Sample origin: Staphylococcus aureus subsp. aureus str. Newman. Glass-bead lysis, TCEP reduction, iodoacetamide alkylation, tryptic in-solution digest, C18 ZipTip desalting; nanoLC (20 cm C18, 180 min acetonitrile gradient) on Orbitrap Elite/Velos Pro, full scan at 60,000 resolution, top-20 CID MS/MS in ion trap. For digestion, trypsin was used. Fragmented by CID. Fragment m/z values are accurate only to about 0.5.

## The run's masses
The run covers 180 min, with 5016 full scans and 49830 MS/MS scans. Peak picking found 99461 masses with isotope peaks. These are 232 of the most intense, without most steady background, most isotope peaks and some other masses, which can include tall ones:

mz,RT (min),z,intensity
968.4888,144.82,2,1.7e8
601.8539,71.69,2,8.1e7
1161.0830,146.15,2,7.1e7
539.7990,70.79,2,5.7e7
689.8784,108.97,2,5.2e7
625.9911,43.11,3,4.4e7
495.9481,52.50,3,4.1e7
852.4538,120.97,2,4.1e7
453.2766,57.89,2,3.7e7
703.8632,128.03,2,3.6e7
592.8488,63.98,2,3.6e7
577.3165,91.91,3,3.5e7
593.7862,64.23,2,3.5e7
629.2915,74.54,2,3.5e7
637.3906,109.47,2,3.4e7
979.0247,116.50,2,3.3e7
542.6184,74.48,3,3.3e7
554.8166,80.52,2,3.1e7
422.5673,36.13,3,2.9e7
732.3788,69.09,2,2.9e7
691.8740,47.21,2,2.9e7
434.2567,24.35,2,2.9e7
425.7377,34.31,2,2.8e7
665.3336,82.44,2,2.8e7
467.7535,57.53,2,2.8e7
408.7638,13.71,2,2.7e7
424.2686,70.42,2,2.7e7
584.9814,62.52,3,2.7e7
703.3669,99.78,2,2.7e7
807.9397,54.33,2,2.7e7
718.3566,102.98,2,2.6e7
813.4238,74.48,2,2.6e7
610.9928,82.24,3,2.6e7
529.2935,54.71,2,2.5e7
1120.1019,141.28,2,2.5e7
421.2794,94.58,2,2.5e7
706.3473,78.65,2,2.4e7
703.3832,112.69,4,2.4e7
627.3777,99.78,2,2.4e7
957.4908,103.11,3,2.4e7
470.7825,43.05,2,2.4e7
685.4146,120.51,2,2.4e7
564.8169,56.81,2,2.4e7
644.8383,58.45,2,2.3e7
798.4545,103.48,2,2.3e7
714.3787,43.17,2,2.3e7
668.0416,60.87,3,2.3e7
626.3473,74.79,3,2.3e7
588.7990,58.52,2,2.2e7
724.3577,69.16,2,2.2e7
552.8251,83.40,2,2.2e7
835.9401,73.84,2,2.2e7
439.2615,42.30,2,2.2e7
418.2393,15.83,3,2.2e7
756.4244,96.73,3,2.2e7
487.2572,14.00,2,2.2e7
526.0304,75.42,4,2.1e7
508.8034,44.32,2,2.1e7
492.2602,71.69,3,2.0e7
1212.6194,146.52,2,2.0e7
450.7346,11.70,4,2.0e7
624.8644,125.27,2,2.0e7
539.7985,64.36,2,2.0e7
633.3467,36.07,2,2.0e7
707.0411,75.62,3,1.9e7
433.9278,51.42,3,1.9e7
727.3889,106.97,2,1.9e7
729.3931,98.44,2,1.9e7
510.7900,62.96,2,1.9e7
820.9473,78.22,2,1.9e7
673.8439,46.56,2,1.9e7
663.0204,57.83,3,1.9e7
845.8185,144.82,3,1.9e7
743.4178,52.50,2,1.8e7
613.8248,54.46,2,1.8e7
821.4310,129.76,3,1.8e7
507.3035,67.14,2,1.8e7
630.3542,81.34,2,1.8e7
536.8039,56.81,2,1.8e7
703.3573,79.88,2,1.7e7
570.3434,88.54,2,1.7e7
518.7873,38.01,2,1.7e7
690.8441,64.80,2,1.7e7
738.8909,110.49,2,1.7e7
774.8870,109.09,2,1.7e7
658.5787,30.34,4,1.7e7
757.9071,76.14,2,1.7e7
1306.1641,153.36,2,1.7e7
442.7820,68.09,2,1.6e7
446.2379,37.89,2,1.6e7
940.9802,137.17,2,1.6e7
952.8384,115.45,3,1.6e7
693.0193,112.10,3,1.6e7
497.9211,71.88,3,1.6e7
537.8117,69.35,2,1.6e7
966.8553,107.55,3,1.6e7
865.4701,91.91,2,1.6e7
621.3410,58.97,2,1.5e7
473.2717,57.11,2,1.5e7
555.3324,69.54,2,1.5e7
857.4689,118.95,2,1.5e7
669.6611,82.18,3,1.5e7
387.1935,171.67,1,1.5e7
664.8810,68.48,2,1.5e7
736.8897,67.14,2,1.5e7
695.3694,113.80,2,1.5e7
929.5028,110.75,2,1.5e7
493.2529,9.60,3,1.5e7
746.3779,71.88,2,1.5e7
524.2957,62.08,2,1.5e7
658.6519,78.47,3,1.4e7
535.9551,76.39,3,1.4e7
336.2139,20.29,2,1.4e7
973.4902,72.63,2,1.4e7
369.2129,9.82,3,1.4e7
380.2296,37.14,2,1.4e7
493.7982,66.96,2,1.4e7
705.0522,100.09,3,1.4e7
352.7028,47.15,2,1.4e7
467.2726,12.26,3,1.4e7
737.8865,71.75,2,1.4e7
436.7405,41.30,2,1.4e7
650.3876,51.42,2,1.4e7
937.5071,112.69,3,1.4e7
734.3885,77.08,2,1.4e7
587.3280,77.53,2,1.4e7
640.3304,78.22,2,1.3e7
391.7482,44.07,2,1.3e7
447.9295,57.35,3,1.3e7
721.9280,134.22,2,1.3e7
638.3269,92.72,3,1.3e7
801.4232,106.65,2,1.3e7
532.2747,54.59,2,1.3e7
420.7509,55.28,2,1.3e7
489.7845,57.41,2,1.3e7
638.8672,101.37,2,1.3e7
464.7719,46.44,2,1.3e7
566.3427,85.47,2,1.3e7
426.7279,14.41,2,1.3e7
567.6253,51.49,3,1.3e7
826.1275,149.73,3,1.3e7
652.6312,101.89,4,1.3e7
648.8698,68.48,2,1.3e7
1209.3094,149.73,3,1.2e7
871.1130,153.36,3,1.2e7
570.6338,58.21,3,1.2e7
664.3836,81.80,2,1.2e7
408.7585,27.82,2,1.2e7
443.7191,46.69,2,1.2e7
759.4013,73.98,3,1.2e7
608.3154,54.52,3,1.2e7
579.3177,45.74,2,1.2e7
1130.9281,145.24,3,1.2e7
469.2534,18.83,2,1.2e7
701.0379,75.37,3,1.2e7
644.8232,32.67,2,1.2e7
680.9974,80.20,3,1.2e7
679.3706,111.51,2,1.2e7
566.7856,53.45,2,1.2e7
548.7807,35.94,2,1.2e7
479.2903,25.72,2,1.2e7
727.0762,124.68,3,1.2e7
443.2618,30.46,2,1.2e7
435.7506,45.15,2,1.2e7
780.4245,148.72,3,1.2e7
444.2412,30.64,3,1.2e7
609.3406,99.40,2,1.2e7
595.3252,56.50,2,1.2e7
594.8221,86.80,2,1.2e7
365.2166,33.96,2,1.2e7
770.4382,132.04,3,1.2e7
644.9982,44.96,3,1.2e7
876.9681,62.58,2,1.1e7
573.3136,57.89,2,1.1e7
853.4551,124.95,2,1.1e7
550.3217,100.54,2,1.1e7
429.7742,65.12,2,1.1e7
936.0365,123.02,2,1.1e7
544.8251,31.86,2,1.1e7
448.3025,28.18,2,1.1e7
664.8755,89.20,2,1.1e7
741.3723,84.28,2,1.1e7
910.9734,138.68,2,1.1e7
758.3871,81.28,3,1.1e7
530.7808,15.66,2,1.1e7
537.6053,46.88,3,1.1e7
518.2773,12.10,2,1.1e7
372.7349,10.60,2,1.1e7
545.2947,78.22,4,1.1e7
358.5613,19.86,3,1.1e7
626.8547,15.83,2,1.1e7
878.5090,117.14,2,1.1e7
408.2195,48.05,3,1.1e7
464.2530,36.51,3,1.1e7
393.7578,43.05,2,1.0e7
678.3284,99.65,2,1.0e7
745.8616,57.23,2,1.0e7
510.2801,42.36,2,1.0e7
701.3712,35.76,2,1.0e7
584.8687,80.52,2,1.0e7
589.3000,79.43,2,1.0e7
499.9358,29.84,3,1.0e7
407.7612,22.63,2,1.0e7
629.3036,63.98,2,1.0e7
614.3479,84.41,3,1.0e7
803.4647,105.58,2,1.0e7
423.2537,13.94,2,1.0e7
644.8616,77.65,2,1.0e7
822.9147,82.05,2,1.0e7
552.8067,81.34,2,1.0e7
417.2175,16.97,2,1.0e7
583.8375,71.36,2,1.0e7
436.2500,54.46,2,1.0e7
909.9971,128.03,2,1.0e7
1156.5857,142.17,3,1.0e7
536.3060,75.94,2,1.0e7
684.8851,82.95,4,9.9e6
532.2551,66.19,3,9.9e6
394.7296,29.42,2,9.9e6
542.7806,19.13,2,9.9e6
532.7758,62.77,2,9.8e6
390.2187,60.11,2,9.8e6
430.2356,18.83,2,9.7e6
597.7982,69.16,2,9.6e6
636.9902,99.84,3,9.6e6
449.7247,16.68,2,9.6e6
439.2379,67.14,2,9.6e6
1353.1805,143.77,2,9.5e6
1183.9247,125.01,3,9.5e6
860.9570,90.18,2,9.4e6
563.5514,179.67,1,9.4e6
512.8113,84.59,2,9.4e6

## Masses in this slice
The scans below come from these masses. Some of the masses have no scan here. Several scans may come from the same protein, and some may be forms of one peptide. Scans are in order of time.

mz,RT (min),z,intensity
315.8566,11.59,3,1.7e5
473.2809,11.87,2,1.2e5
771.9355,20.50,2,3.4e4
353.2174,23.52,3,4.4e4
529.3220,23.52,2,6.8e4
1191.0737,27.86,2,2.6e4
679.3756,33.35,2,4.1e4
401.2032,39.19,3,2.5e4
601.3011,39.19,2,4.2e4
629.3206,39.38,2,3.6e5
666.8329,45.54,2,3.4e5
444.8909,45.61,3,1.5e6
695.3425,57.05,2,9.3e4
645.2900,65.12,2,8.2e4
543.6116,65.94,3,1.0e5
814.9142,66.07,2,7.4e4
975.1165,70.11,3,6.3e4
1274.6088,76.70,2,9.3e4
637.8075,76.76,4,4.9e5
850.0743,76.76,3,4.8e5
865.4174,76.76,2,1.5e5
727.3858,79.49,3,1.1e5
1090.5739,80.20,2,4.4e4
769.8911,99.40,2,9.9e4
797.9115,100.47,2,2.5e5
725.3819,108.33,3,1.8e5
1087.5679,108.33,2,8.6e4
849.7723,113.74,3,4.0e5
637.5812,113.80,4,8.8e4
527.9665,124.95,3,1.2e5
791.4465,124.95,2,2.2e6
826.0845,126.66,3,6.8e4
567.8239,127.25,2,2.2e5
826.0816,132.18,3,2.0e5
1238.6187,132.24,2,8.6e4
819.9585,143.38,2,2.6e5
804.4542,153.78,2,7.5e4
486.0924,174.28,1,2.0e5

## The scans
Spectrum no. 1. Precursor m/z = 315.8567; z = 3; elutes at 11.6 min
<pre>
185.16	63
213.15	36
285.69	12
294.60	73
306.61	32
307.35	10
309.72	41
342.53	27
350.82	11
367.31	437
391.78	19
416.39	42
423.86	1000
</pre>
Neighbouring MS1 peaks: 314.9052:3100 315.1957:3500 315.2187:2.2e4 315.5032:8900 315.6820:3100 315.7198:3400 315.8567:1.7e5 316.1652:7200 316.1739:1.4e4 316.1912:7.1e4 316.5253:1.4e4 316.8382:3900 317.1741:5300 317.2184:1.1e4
Annotation: 367.31 y6^2, 423.86 y7^2, 213.15 b2
Candidate sequences:
#1 VLRPSM(+15.99)VK (99%)
Protein: Protein GrpE (grpE, A6QHC4)

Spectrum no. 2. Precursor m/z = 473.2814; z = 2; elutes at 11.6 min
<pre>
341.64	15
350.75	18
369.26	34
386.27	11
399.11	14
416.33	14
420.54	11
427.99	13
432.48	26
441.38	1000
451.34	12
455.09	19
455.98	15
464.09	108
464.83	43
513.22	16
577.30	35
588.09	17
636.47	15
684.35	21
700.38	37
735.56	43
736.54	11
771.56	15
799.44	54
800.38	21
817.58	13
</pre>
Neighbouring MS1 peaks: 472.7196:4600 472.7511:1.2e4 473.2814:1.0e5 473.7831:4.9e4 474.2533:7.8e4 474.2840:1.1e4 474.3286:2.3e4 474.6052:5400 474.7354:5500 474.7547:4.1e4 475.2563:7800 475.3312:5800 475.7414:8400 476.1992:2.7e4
Annotation: 577.30 y5, 369.26 b3, 700.38 b6, 799.44 b7, 464.09 precursor-18^2, 800.38 b7 M+1
Candidate sequences:
#1 VLRPSM(+15.99)VK (90%)
Protein: Protein GrpE (grpE, A6QHC4)

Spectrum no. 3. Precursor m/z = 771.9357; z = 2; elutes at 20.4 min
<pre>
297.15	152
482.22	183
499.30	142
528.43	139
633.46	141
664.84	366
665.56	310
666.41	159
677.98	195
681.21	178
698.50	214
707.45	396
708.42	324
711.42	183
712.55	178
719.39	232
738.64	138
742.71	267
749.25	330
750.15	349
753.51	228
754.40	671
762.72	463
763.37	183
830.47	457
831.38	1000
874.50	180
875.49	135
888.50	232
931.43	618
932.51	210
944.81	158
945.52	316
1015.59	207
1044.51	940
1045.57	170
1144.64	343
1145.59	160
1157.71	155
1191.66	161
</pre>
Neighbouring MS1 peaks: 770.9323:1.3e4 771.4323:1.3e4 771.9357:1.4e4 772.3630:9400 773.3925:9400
Annotation: 874.50 y10, 931.43 y11, 1044.51 y12, 1157.71 y13, 499.30 b5, 482.22 b5-17, 698.50 a8, 762.72 precursor-18^2, 932.51 y11 M+1, 1045.57 y12 M+1
Candidate sequences:
#1 GKVTIIGGGQAGTNAAK (90%)
Protein: Alanine dehydrogenase 2 (ald2, Q99TF4)

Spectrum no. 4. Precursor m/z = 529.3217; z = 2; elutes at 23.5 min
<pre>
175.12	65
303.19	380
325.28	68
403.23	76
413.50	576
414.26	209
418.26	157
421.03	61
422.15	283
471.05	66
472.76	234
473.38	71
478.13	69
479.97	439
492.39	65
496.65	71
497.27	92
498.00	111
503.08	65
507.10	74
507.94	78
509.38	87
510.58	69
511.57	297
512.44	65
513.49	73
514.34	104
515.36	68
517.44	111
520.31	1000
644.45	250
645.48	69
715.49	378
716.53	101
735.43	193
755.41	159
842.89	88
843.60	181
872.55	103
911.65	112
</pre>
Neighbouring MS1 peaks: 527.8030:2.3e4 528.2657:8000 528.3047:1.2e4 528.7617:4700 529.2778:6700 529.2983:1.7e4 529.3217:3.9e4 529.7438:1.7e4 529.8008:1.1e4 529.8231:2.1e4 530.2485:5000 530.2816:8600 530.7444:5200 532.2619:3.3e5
Annotation: 303.19 y2, 418.26 y3, 644.45 y5, 715.49 y6, 843.60 y7, 422.15 y7^2, 472.76 y8^2, 414.26 b4, 755.41 b7, 911.65 b8, 513.49 y4-18, 514.34 y4-17, 413.50 y7-18^2, 325.28 b3-18, 509.38 b5-18, 520.31 precursor-18^2, 645.48 y5 M+1, 716.53 y6 M+1
Candidate sequences:
#1 LTQALIDRK (99%)
Protein: Alanine dehydrogenase 2 (ald2, Q99TF4)

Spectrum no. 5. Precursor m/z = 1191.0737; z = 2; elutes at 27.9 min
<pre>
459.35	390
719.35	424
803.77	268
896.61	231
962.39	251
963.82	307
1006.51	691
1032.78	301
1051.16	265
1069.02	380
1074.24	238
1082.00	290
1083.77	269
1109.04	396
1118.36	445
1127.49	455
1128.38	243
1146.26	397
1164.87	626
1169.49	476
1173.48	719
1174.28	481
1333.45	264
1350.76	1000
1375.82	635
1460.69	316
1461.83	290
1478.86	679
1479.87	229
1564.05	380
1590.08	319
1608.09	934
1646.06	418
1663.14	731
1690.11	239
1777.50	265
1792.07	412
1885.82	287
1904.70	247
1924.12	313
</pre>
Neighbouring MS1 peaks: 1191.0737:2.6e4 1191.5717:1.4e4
Annotation: 719.35 y6, 1006.51 y9, 1350.76 y12, 1478.86 y13, 1608.09 y14, 962.39 y17^2, 1083.77 y19^2, 459.35 b4, 1375.82 b12, 1564.05 b14, 1663.14 b15, 1792.07 b16, 896.61 b16^2, 1118.36 b20^2, 1690.11 y15-17, 1479.87 y13 M+1
Candidate sequences:
#1 TNKDESVEKNTESTVEETNVK (99%)
Protein: Protein GrpE (grpE, A6QHC4)

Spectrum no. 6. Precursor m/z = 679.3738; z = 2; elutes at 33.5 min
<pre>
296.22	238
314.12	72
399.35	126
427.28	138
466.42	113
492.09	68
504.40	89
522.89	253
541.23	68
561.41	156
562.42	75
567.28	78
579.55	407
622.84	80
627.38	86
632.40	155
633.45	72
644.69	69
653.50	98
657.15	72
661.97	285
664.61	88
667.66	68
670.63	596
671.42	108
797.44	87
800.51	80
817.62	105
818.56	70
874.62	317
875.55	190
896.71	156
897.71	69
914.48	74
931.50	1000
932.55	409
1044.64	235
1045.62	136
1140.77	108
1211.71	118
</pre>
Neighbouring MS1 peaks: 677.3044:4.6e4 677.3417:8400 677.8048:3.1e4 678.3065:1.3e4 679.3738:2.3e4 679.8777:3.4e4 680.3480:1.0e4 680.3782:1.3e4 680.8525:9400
Relative to scan 3, the neutral mass is about 185.12 Da lighter. Recurring here: that scan's y10, y11 and y12.
Annotation: 504.40 y5, 561.41 y6, 632.40 y7, 817.62 y9, 874.62 y10, 931.50 y11, 1044.64 y12, 522.89 y12^2, 579.55 y13^2, 427.28 b4, 797.44 b9, 1140.77 b13, 1211.71 b14, 800.51 y9-17, 914.48 y11-17, 296.22 b3-18, 466.42 b5-18, 399.35 a4, 670.63 precursor-18^2, 562.42 y6 M+1, 633.45 y7 M+1, 818.56 y9 M+1, 875.55 y10 M+1, 932.55 y11 M+1, 1045.62 y12 M+1
Candidate sequences:
#1 VTIIGGGQAGTNAAK (99%)
Protein: Alanine dehydrogenase 2 (ald2, Q99TF4)

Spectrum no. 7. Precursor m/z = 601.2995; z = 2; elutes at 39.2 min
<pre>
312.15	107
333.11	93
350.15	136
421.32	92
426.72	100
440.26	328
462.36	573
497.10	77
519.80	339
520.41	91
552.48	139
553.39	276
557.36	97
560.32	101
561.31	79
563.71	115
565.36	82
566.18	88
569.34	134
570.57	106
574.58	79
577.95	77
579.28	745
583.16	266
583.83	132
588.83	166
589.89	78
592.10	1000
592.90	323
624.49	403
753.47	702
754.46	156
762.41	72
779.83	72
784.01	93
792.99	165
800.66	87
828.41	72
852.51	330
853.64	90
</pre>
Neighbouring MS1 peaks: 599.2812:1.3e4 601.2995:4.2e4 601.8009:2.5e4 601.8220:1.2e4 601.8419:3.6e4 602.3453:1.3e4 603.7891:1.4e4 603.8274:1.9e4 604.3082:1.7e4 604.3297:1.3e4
Annotation: 312.15 y2, 440.26 y3, 553.39 y4, 624.49 y5, 753.47 y6, 852.51 y7, 426.72 y7^2, 462.36 y8^2, 519.80 y9^2, 350.15 b3, 762.41 b7, 333.11 b3-17, 560.32 b5-18, 421.32 a4, 592.10 precursor-18^2, 754.46 y6 M+1, 853.64 y7 M+1
Candidate sequences:
#1 YN(+0.98)AVEAIQHR (98%)
Protein: D-alanine aminotransferase (dat, P63511)

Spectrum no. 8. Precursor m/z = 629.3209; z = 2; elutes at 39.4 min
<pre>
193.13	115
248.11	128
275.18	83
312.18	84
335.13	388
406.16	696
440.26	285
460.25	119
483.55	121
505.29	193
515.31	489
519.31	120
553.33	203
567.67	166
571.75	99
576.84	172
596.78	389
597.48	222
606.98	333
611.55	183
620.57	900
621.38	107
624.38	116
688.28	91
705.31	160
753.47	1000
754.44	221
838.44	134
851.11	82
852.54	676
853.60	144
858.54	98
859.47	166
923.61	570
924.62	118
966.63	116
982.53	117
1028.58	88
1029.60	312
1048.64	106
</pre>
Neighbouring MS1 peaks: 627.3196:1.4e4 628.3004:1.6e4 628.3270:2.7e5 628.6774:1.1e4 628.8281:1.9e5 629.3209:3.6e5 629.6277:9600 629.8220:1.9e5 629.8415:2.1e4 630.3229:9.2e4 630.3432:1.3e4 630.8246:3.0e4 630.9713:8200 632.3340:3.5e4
Compared with scan 7, this peptide measures about 56.04 Da heavier. The peaks in common include that scan's y2, y3, y4, y5, y6, y7 and y9^2. Moved by the same mass: scan 7's b3 to 406.16.
Annotation: 312.18 y2, 440.26 y3, 553.33 y4, 624.38 y5, 753.47 y6, 852.54 y7, 923.61 y8, 519.31 y9^2, 335.13 b2, 406.16 b3, 505.29 b4, 705.31 b6, 688.28 b6-17, 193.13 a1, 620.57 precursor-18^2, 754.44 y6 M+1, 853.60 y7 M+1, 924.62 y8 M+1
Candidate sequences:
#1 (+57.02)-YNAVEAIQHR (80%)
Protein: D-alanine aminotransferase (dat, P63511), if the peptide is right

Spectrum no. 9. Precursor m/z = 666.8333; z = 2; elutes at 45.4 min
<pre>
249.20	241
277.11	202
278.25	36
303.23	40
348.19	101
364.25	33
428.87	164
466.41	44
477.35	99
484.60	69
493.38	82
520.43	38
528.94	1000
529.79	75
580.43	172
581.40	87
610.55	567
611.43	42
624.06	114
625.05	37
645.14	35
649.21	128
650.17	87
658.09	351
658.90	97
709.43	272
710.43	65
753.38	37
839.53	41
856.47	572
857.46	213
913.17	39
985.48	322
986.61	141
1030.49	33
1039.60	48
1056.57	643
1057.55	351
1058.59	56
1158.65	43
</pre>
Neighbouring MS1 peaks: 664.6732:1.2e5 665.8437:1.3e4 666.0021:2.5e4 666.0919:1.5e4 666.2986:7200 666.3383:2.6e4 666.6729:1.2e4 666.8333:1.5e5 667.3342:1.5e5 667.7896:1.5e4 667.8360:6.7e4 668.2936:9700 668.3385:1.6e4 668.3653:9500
Annotation: 303.23 y2, 466.41 y3, 580.43 y4, 709.43 y5, 856.47 y6, 428.87 y6^2, 985.48 y7, 493.38 y7^2, 1056.57 y8, 528.94 y8^2, 610.55 y9^2, 277.11 b2, 348.19 b3, 477.35 b4, 753.38 b6, 1030.49 b8, 1158.65 b9, 1039.60 y8-17, 249.20 a2, 658.09 precursor-18^2, 581.40 y4 M+1, 710.43 y5 M+1, 857.46 y6 M+1, 986.61 y7 M+1, 1057.55 y8 M+1
Candidate sequences:
#1 LYAEFENYKR (99%)
Protein: Protein GrpE (grpE, A6QHC4)

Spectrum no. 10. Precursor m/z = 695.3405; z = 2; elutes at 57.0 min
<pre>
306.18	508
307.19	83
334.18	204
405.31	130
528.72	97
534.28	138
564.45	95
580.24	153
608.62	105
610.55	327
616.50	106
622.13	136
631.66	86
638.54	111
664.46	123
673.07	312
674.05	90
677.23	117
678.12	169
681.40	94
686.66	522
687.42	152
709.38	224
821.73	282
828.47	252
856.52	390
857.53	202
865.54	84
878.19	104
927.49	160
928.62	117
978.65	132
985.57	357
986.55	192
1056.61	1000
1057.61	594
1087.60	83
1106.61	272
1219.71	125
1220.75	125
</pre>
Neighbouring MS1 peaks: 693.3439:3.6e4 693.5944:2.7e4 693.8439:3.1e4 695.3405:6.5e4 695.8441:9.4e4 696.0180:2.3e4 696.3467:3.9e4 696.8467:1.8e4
Compared with scan 9, this peptide measures about 57.01 Da heavier. Recurring here: that scan's y5, y6, y7, y8 and y9^2. Moved by the same mass: scan 9's b2 to 334.18, b3 to 405.31, b4 to 534.28, b8 to 1087.60.
Annotation: 709.38 y5, 856.52 y6, 985.57 y7, 1056.61 y8, 1219.71 y9, 610.55 y9^2, 334.18 b2, 405.31 b3, 534.28 b4, 681.40 b5, 1087.60 b8, 306.18 a2, 686.66 precursor-18^2, 857.53 y6 M+1, 986.55 y7 M+1, 1057.61 y8 M+1
Candidate sequences:
#1 (+57.02)-LYAEFENYKR (85%)
Protein: Protein GrpE (grpE, A6QHC4)

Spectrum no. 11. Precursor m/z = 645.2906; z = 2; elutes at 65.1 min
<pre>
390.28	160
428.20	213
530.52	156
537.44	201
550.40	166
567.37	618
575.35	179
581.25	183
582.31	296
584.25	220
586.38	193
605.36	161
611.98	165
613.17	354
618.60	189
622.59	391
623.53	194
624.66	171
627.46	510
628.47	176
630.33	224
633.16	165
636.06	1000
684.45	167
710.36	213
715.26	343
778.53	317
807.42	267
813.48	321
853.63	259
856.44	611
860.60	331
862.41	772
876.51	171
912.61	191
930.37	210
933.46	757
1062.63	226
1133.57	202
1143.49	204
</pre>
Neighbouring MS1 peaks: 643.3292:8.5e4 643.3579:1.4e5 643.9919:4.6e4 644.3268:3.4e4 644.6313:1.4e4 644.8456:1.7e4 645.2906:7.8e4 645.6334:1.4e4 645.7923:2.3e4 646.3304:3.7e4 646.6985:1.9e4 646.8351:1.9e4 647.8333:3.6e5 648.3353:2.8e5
Annotation: 586.38 y4, 715.26 y5, 862.41 y6, 933.46 y7, 1062.63 y8, 1133.57 y9, 567.37 y9^2, 428.20 b5, 575.35 b6, 1143.49 b10, 636.06 precursor-18^2
Candidate sequences:
#1 GVAEAFEM(+15.99)EYK (99%)
Protein: Alanine dehydrogenase 2 (ald2, Q99TF4)

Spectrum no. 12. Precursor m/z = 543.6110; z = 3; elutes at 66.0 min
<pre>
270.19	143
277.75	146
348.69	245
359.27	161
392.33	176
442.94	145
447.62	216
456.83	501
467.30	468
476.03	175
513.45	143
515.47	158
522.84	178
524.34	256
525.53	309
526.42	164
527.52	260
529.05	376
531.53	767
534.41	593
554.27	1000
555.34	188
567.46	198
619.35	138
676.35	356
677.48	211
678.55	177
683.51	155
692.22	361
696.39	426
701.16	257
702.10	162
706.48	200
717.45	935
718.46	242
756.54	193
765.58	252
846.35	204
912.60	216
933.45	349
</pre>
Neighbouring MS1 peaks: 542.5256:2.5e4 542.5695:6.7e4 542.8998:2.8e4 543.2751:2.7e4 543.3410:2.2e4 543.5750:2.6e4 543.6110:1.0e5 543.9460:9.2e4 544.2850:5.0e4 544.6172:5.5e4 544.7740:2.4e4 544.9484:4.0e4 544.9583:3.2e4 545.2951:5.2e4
Annotation: 554.27 y4, 277.75 y4^2, 717.45 y5, 359.27 y5^2, 846.35 y6, 933.45 y7, 467.30 y7^2, 531.53 y8^2, 765.58 y12^2, 567.46 b5, 696.39 b6, 348.69 b6^2, 392.33 b7^2, 912.60 b8, 456.83 b8^2, 522.84 y8-18^2, 756.54 y12-18^2, 555.34 y4 M+1, 718.46 y5 M+1
Candidate sequences:
#1 VKEPLESEYPYFK (99%)
Protein: Alanine dehydrogenase 2 (ald2, Q99TF4)

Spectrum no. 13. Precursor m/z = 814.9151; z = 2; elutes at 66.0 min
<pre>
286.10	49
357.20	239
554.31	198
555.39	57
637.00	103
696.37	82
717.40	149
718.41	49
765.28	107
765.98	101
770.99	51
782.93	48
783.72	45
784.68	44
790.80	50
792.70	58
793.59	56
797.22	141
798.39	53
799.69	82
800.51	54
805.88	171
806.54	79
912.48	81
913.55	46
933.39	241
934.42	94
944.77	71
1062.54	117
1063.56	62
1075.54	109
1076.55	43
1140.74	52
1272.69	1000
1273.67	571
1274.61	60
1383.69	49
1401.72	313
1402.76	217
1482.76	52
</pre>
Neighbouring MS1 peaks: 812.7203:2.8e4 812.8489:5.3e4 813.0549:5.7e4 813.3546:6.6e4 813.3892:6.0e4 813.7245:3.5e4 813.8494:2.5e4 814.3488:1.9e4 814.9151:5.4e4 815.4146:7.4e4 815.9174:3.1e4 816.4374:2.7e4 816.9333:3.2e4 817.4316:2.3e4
Same neutral mass as scan 12, in a different charge state and at about the same time. The peaks in common include that scan's b6, b8, y4, y5 and y7.
Annotation: 554.31 y4, 717.40 y5, 933.39 y7, 1062.54 y8, 1272.69 y10, 637.00 y10^2, 1401.72 y11, 357.20 b3, 696.37 b6, 912.48 b8, 1075.54 b9, 1482.76 b12, 1383.69 y11-18, 765.28 y12^2 or b7-18, 805.88 precursor-18^2, 555.39 y4 M+1, 718.41 y5 M+1, 913.55 b8 M+1, 934.42 y7 M+1, 1063.56 y8 M+1, 1076.55 b9 M+1, 1273.67 y10 M+1, 1402.76 y11 M+1
Candidate sequences:
#1 VKEPLESEYPYFK (99%)
Protein: Alanine dehydrogenase 2 (ald2, Q99TF4)

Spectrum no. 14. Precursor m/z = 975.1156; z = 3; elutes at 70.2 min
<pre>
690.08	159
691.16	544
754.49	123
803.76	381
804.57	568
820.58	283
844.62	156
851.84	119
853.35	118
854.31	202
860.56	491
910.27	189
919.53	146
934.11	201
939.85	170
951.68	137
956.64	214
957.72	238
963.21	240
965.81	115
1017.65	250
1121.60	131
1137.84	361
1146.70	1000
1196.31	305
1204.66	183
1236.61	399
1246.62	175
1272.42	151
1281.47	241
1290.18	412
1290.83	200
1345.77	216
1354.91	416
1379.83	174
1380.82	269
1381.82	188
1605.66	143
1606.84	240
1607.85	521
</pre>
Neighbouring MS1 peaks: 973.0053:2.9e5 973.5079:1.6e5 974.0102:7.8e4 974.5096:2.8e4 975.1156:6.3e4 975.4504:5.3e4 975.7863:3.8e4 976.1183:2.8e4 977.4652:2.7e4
Annotation: 691.16 y6, 820.58 y7, 919.53 y8, 1121.60 y10, 1236.61 y11, 860.56 y15^2, 910.27 y16^2, 1017.65 y18^2, 1146.70 y20^2, 1196.31 y21^2, 1246.62 y22^2, 1290.18 y23^2, 1354.91 y24^2, 1204.66 b11, 844.62 b15^2, 1272.42 b23-18^2, 1281.47 b23^2 or y23-18^2, 1345.77 b24^2 or y24-18^2
Candidate sequences:
#1 NTESTVEETNVKQNIDDSVEQAEESK (99%)
Protein: Protein GrpE (grpE, A6QHC4)

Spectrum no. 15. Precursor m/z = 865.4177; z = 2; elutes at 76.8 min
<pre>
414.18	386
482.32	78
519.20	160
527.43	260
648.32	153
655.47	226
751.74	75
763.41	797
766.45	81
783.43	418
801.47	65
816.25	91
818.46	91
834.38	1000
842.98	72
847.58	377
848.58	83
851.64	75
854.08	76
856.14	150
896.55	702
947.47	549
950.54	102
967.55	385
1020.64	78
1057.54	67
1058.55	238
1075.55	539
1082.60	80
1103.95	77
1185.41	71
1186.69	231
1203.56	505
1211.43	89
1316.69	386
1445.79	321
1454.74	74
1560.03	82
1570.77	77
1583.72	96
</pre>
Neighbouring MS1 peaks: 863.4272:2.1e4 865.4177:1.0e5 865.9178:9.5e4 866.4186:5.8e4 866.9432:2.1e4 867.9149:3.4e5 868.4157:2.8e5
Annotation: 519.20 y4, 648.32 y5, 763.41 y6, 834.38 y7, 947.47 y8, 1075.55 y9, 1203.56 y10, 1316.69 y11, 1445.79 y12, 414.18 b3, 527.43 b4, 655.47 b5, 783.43 b6, 896.55 b7, 967.55 b8, 1082.60 b9, 1211.43 b10, 1454.74 b12, 1583.72 b13, 1057.54 y9-18, 1058.55 y9-17, 766.45 b6-17, 950.54 b8-17, 856.14 precursor-18^2
Candidate sequences:
#1 (+57.02)-INELQQLADENEEK (90%)
Protein: Protein GrpE (grpE, A6QHC4)

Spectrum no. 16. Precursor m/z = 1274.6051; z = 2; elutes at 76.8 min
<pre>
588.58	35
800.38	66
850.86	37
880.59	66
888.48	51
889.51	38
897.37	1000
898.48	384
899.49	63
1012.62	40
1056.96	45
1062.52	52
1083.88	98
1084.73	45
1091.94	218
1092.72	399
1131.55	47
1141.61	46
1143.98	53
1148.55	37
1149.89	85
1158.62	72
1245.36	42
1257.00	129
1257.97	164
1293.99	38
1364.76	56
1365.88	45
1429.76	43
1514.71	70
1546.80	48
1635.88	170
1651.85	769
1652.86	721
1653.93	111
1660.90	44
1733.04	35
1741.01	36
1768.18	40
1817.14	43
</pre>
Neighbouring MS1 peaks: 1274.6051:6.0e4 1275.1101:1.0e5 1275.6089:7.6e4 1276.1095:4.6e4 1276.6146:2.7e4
Annotation: 888.48 y8, 1158.62 y11, 1514.71 y14, 1651.85 y15, 1091.94 y19^2, 1149.89 y20^2, 897.37 b7, 1546.80 b13, 1660.90 b14, 1141.61 y11-17, 1429.76 b12-18, 898.48 b7 M+1, 1652.86 y15 M+1
Candidate sequences:
#1 SYDRPYDHLENGVNGVTVEDIR (90%)
Protein: D-alanine aminotransferase (dat, P63511)

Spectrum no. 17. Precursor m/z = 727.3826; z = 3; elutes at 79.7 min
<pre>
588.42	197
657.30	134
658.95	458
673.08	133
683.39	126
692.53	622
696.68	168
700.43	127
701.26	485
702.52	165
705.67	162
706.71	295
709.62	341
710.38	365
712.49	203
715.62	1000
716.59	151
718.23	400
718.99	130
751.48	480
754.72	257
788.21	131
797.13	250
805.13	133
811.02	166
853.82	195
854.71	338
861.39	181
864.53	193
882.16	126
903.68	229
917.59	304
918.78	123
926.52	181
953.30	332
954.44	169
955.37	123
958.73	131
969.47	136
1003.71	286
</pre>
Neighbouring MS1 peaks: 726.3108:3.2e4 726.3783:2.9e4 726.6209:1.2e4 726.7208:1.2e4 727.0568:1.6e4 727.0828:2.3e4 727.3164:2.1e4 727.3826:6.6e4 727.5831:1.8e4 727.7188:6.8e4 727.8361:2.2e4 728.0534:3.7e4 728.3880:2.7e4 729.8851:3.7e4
Annotation: 588.42 y5, 751.48 y6, 864.53 y7, 958.73 b8, 658.95 b12^2, 715.62 b13^2, 797.13 b14^2, 917.59 b16^2, 953.30 b17^2, 1003.71 b18^2, 700.43 b6-17
Candidate sequences:
#1 KLVDM(+15.99)NQIETGAIYIQATR (90%)
Protein: D-alanine aminotransferase (dat, P63511)

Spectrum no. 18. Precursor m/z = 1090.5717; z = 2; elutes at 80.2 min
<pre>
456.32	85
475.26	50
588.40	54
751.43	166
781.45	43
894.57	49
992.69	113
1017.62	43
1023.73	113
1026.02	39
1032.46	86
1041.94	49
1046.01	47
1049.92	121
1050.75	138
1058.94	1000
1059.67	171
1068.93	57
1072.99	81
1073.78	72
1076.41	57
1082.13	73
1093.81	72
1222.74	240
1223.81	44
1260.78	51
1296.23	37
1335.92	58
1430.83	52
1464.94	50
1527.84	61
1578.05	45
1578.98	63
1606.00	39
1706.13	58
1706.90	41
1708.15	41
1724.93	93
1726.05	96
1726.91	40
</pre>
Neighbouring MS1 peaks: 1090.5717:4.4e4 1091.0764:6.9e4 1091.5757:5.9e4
Annotation: 475.26 y4, 588.40 y5, 751.43 y6, 992.69 y9, 1093.81 y10, 1222.74 y11, 1335.92 y12, 1578.05 y14, 1724.93 y15, 456.32 b4, 1706.13 b15, 1017.62 y18-18^2, 1059.67 a9, 1223.81 y11 M+1, 1726.05 y15 M+1
Candidate sequences:
#1 KLVDM(+15.99)NQIETGAIYIQATR (99%)
Protein: D-alanine aminotransferase (dat, P63511)

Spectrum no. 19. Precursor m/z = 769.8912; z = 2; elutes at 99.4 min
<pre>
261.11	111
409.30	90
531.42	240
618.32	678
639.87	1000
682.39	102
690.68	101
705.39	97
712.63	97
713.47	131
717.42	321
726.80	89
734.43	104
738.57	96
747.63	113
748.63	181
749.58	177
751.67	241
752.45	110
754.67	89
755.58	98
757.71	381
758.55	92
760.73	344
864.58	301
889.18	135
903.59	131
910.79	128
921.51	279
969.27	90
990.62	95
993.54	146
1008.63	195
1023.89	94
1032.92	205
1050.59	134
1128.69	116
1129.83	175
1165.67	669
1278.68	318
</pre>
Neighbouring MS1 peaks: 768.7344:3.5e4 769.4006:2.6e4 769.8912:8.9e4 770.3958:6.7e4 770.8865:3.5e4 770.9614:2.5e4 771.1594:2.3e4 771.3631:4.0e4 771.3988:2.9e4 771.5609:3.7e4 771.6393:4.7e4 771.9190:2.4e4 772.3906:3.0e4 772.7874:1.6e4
Annotation: 531.42 y5, 618.32 y6, 717.42 y7, 864.58 y8, 993.54 y9, 1050.59 y10, 1165.67 y11, 1278.68 y12, 639.87 y12^2, 713.47 y13^2, 261.11 b2, 921.51 b8, 1008.63 b9, 903.59 b8-18, 990.62 b9-18, 760.73 precursor-18^2
Candidate sequences:
#1 IFLN(+0.98)GEFVSPSEAK (99%)
Protein: D-alanine aminotransferase (dat, P63511)

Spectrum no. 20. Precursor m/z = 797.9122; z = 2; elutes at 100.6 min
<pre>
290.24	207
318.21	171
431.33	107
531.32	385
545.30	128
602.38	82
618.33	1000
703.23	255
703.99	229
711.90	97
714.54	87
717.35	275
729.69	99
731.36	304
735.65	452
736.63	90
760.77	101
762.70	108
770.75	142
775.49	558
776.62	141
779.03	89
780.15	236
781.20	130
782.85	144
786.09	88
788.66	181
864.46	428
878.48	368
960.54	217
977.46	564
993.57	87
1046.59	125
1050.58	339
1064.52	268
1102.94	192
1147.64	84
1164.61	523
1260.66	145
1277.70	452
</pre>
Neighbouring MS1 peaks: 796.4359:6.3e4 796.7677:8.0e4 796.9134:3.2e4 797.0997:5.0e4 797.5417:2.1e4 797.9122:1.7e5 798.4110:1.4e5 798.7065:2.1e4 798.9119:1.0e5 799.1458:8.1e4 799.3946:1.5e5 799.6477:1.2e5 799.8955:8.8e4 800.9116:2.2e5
Relative to scan 19, the neutral mass is about 56.04 Da heavier. Shared peaks include scan 19's y5, y6, y7, y8, y9 and y10. Moved by the same mass: that scan's b8 to 977.46, b9 to 1064.52.
Annotation: 531.32 y5, 618.33 y6, 717.35 y7, 864.46 y8, 993.57 y9, 1050.58 y10, 1164.61 y11, 1277.70 y12, 318.21 b2, 431.33 b3, 545.30 b4, 602.38 b5, 731.36 b6, 878.48 b7, 977.46 b8, 1064.52 b9, 1147.64 y11-17, 1260.66 y12-17, 960.54 b8-17, 1046.59 b9-18, 290.24 a2
Candidate sequences:
#1 (+57.02)-IFLNGEFVSPSEAK (70%)
Protein: D-alanine aminotransferase (dat, P63511), if the peptide is right

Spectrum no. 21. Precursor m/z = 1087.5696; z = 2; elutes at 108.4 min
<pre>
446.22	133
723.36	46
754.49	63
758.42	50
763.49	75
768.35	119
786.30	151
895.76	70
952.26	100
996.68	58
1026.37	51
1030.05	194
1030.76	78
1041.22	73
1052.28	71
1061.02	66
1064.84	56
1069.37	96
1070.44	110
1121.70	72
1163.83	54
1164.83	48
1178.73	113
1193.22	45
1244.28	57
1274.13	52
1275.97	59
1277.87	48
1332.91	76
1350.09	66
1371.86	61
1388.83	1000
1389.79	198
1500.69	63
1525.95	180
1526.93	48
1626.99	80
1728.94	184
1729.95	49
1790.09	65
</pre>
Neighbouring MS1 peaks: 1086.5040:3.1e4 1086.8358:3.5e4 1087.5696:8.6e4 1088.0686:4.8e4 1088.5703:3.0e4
Annotation: 446.22 y4, 1064.84 y9, 1178.73 y10, 1388.83 y12, 1525.95 y13, 763.49 y13^2, 1626.99 y14, 1790.09 y15, 895.76 y15^2, 952.26 y16^2, 1030.05 y18^2, 786.30 b7, 996.68 b9, 1500.69 b13, 1728.94 b15, 1371.86 y12-17, 754.49 y13-18^2, 768.35 b7-18, 758.42 a7, 1389.79 y12 M+1, 1526.93 y13 M+1, 1729.95 b15 M+1
Candidate sequences:
#1 DGVIYTHPINNYILN(+0.98)GITR (99%)
Protein: D-alanine aminotransferase (dat, P63511)

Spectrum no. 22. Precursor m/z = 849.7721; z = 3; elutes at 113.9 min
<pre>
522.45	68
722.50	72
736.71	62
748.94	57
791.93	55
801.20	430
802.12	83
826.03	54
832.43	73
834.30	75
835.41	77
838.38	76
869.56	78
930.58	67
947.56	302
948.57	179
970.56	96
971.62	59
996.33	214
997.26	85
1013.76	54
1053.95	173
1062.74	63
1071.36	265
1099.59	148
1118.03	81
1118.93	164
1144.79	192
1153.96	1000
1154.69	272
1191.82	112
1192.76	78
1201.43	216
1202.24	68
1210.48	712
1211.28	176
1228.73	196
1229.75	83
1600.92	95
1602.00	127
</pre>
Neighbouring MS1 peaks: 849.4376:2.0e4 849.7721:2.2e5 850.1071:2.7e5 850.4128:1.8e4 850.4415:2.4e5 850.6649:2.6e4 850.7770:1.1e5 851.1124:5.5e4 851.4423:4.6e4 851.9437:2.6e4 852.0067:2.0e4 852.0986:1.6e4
Annotation: 522.45 y4, 722.50 y6, 869.56 y7, 970.56 y8, 1099.59 y9, 1228.73 y10, 1600.92 y13, 801.20 y13^2, 996.33 y16^2, 1053.95 y17^2, 1118.03 y18^2, 1153.96 y19^2, 1210.48 y20^2, 947.56 b8, 1191.82 b10, 1013.76 b17^2, 1071.36 b18^2, 791.93 y13-18^2, 930.58 b8-17, 1144.79 b19^2 or y19-18^2, 1201.43 b20^2 or y20-18^2, 948.57 b8 M+1, 971.62 y8 M+1, 1192.76 b10 M+1, 1229.75 y10 M+1
Candidate sequences:
#1 KIAEDYNIPFKEETFTVDFLK (99%)
Protein: D-alanine aminotransferase (dat, P63511)

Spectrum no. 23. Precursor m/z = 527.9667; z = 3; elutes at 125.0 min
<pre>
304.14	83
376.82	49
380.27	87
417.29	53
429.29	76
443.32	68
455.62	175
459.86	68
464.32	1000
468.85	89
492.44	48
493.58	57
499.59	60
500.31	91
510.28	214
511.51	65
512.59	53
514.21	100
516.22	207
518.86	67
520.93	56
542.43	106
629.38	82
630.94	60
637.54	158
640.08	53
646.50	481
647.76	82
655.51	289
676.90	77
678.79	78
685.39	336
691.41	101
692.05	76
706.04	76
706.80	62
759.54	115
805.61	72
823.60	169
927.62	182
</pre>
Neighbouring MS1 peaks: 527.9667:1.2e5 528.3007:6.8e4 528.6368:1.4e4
Annotation: 304.14 y2, 417.29 y3, 646.50 y5, 759.54 y6, 380.27 y6^2, 927.62 y8, 464.32 y8^2, 520.93 y9^2, 685.39 y12^2, 429.29 b4, 542.43 b5, 655.51 b6, 376.82 b7^2, 823.60 b8, 468.85 b9^2, 640.08 b12^2, 629.38 y5-17, 637.54 b6-18, 805.61 b8-18, 459.86 b9-18^2, 630.94 b12-18^2
Candidate sequences:
#1 VLTDILPAIDNIER (99%)
Protein: Protein GrpE (grpE, A6QHC4)

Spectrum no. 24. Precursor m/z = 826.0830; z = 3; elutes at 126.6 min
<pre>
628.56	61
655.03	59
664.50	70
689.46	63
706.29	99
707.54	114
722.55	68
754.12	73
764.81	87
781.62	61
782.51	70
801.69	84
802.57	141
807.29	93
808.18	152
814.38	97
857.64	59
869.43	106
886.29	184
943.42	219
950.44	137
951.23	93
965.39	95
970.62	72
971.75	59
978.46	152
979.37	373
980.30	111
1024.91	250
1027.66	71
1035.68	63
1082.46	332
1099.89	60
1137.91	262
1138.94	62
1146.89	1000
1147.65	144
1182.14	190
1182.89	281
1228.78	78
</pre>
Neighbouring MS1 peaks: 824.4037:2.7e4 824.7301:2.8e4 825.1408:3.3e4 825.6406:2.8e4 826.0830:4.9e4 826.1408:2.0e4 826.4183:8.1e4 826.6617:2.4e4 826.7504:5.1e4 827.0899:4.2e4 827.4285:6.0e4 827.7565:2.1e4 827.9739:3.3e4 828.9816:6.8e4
Relative to scan 22, the neutral mass is about 71.07 Da lighter. Shared peaks include scan 22's y6, y7, y8 and y10. Moved by the same mass, divided by the ion's charge: that scan's b17^2 to 978.46 (b16^2 here), b18^2 to 1035.68 (b17^2 here), y18^2 to 1082.46 (y17^2 here).
Annotation: 722.55 y6, 869.43 y7, 970.62 y8, 1228.78 y10, 707.54 y11^2, 886.29 y14^2, 943.42 y15^2, 1024.91 y16^2, 1082.46 y17^2, 1146.89 y18^2, 764.81 y18^3, 1182.14 y19^2, 706.29 b6, 754.12 b12^2, 978.46 b16^2, 1035.68 b17^2
Candidate sequences:
#1 IAEDYNIPFK(+57.02)EETFTVDFLK (60%)
#2 IAEDYNIPFKEE(+57.02)TFTVDFLK (15%)
#3 IAEDYNIPFKE(+57.02)ETFTVDFLK (15%)
Localization is not certain.
Protein: D-alanine aminotransferase (dat, P63511)

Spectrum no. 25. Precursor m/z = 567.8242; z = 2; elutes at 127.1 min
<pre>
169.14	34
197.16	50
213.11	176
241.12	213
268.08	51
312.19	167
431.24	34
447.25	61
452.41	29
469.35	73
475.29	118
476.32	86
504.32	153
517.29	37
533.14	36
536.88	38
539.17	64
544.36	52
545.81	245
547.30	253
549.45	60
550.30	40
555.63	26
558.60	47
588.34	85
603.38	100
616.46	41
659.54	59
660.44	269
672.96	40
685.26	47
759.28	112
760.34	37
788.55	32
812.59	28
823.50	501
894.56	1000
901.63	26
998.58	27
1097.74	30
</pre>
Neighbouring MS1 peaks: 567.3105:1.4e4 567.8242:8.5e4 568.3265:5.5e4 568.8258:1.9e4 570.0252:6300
Annotation: 476.32 y4, 823.50 y7, 312.19 b3, 788.55 b7, 901.63 b8, 197.16 b2-18, 431.24 a4
Candidate sequences:
#1 LTPFSLEISK (95%)
Protein: Uncharacterized protein (BN1321_480004, Q6I7E4)

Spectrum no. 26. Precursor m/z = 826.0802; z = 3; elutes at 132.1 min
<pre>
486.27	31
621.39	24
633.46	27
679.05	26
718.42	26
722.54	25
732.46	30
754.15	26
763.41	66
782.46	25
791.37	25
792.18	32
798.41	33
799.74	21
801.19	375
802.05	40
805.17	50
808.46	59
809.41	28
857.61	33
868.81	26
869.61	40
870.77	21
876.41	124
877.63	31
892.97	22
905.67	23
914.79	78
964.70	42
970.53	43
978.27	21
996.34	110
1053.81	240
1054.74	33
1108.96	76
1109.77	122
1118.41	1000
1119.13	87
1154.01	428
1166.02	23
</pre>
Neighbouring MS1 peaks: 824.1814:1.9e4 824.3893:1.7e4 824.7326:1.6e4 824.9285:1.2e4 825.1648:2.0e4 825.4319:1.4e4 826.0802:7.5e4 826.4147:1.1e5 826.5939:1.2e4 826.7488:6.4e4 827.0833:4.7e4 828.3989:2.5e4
Against scan 22, this peptide measures about 71.08 Da lighter. Recurring here: scan 22's y6, y7, y8, y13^2, y16^2, y17^2, y18^2 and y19^2. Shifted by that mass, divided by the ion's charge: that scan's b8 to 876.41 (b7 here), b17^2 to 978.27 (b16^2 here).
Annotation: 621.39 y5, 722.54 y6, 869.61 y7, 970.53 y8, 679.05 y11^2, 801.19 y13^2, 857.61 y14^2, 996.34 y16^2, 1053.81 y17^2, 1118.41 y18^2, 1154.01 y19^2, 486.27 b4, 763.41 b6, 876.41 b7, 978.27 b16^2, 870.77 y7 M+1
Candidate sequences:
#1 (+57.02)-IAEDYNIPFKEETFTVDFLK (85%)
Protein: D-alanine aminotransferase (dat, P63511)

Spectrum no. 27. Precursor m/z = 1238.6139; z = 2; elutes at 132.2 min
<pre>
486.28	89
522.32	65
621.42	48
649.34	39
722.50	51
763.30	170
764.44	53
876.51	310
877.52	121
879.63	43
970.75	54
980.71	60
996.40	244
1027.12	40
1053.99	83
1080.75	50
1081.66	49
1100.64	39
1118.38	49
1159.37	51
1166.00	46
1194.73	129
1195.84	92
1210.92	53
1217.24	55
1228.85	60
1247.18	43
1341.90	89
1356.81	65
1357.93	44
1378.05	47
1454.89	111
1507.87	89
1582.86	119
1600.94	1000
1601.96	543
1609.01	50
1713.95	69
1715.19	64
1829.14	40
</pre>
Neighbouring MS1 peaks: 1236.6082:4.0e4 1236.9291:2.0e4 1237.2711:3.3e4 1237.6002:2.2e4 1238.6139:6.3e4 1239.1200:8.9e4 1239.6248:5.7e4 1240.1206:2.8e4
The same neutral mass as scan 26, at another charge and at about the same time. Shared peaks include that scan's b4, b6, b7, y6, y8, y16^2, y17^2 and y18^2.
Annotation: 522.32 y4, 722.50 y6, 970.75 y8, 1356.81 y11, 1600.94 y13, 1713.95 y14, 996.40 y16^2, 1053.99 y17^2, 1118.38 y18^2, 486.28 b4, 649.34 b5, 763.30 b6, 876.51 b7, 1582.86 y13-18, 764.44 b6 M+1, 877.52 b7 M+1, 1357.93 y11 M+1, 1601.96 y13 M+1
Candidate sequences:
#1 (+57.02)-IAEDYNIPFKEETFTVDFLK (70%)
Protein: D-alanine aminotransferase (dat, P63511), if the peptide is right

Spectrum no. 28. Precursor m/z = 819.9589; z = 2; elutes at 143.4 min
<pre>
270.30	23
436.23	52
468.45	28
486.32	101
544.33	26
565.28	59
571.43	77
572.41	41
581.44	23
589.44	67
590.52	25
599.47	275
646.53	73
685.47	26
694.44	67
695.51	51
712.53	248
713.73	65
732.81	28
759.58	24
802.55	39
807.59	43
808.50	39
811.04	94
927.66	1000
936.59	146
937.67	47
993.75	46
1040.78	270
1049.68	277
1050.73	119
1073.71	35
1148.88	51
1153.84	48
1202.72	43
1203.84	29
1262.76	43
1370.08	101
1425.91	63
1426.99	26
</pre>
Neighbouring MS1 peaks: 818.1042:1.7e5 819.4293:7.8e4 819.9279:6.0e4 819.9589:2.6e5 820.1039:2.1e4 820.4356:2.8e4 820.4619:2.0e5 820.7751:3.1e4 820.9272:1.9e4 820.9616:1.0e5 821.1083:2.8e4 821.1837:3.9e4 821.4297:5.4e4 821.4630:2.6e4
Annotation: 646.53 y5, 759.58 y6, 927.66 y8, 1040.78 y9, 1153.84 y10, 1370.08 y12, 685.47 y12^2, 270.30 b2, 486.32 b4, 599.47 b5, 712.53 b6, 993.75 b9, 468.45 b4-18, 581.44 b5-18, 694.44 b6-18, 571.43 a5, 811.04 precursor-18^2, 713.73 b6 M+1
Candidate sequences:
#1 (+57.02)-VLTDILPAIDNIER (30%)
Protein: Protein GrpE (grpE, A6QHC4), if the peptide is right

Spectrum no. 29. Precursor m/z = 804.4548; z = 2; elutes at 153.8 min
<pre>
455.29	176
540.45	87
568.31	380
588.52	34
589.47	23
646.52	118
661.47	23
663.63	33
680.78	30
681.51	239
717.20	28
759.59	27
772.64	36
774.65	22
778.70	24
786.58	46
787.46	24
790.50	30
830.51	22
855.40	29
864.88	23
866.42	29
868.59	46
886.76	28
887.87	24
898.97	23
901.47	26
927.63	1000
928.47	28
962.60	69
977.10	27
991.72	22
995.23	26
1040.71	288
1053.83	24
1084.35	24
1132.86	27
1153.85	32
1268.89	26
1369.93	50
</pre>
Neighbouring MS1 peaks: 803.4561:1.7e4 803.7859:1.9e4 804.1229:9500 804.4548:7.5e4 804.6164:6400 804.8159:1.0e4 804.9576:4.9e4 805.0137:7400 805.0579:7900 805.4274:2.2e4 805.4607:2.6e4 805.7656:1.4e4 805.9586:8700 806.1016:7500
Compared with scan 23, the neutral mass is about 26.02 Da heavier. The peaks in common include that scan's y5, y6 and y8. Moved by the same mass: that scan's b4 to 455.29, b5 to 568.31, b6 to 681.51.
Annotation: 646.52 y5, 759.59 y6, 830.51 y7, 927.63 y8, 1040.71 y9, 1153.85 y10, 1268.89 y11, 1369.93 y12, 455.29 b4, 568.31 b5, 681.51 b6, 778.70 b7, 962.60 b9, 663.63 b6-18, 540.45 a5, 928.47 y8 M+1
Candidate sequences:
#1 (+26.02)-VLTDILPAIDNIER (90%)
Protein: Protein GrpE (grpE, A6QHC4)

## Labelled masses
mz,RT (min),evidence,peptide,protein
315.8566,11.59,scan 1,VLRPSM(+15.99)VK,grpE
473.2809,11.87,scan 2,VLRPSM(+15.99)VK,grpE
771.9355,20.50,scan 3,GKVTIIGGGQAGTNAAK,ald2
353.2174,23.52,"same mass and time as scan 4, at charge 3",LTQALIDRK,ald2
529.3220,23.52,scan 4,LTQALIDRK,ald2
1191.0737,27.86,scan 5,TNKDESVEKNTESTVEETNVK,grpE
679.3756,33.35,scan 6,VTIIGGGQAGTNAAK,ald2
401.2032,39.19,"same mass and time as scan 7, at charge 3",YN(+0.98)AVEAIQHR,dat
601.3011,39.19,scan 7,YN(+0.98)AVEAIQHR,dat
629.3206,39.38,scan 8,(+57.02)-YNAVEAIQHR (uncertain),"dat, if the peptide is right"
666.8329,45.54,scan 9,LYAEFENYKR,grpE
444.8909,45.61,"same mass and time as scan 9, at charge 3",LYAEFENYKR,grpE
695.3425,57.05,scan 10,(+57.02)-LYAEFENYKR,grpE
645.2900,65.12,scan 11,GVAEAFEM(+15.99)EYK,ald2
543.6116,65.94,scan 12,VKEPLESEYPYFK,ald2
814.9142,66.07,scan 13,VKEPLESEYPYFK,ald2
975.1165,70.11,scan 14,NTESTVEETNVKQNIDDSVEQAEESK,grpE
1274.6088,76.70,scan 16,SYDRPYDHLENGVNGVTVEDIR,dat
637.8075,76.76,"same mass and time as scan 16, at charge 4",SYDRPYDHLENGVNGVTVEDIR,dat
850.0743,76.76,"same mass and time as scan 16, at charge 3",SYDRPYDHLENGVNGVTVEDIR,dat
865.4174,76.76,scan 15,(+57.02)-INELQQLADENEEK,grpE
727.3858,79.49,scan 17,KLVDM(+15.99)NQIETGAIYIQATR,dat
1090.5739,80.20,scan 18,KLVDM(+15.99)NQIETGAIYIQATR,dat
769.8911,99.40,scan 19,IFLN(+0.98)GEFVSPSEAK,dat
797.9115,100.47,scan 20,(+57.02)-IFLNGEFVSPSEAK (uncertain),"dat, if the peptide is right"
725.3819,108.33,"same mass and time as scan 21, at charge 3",DGVIYTHPINNYILN(+0.98)GITR,dat
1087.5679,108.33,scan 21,DGVIYTHPINNYILN(+0.98)GITR,dat
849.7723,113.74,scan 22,KIAEDYNIPFKEETFTVDFLK,dat
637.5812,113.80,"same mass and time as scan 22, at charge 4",KIAEDYNIPFKEETFTVDFLK,dat
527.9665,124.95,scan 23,VLTDILPAIDNIER,grpE
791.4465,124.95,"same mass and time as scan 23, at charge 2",VLTDILPAIDNIER,grpE
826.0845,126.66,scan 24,IAEDYNIPFK(+57.02)EETFTVDFLK (site uncertain),dat
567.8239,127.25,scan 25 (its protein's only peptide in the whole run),LTPFSLEISK,Uncharacterized protein (Q6I7E4) (rests on one peptide)
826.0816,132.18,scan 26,(+57.02)-IAEDYNIPFKEETFTVDFLK,dat
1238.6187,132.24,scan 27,(+57.02)-IAEDYNIPFKEETFTVDFLK (uncertain),"dat, if the peptide is right"
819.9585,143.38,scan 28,(+57.02)-VLTDILPAIDNIER (only a guess),"grpE, if the peptide is right"
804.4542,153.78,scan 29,(+26.02)-VLTDILPAIDNIER,grpE
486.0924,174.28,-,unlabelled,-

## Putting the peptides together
- Scans 1, 2, 5, 9, 10, 14, 15, 23 and 29: 6 peptides of Protein GrpE (grpE, A6QHC4). These scans cover residues 2-36, 63-76, 80-89, 106-119 and 198-205 of its 208 residues. Scan 28 may belong here too.
- Scans 3, 4, 6, 11, 12 and 13: 5 peptides of Alanine dehydrogenase 2 (ald2, Q99TF4). These scans cover residues 73-85, 102-110, 168-184 and 354-364 of its 372 residues.
- Scans 7, 16, 17, 18, 19, 21, 22, 24 and 26: 7 peptides of D-alanine aminotransferase (dat, P63511). These scans cover residues 4-17, 76-94, 118-139, 163-172, 189-207 and 212-232 of its 282 residues. Scans 8, 20 and 27 may belong here too.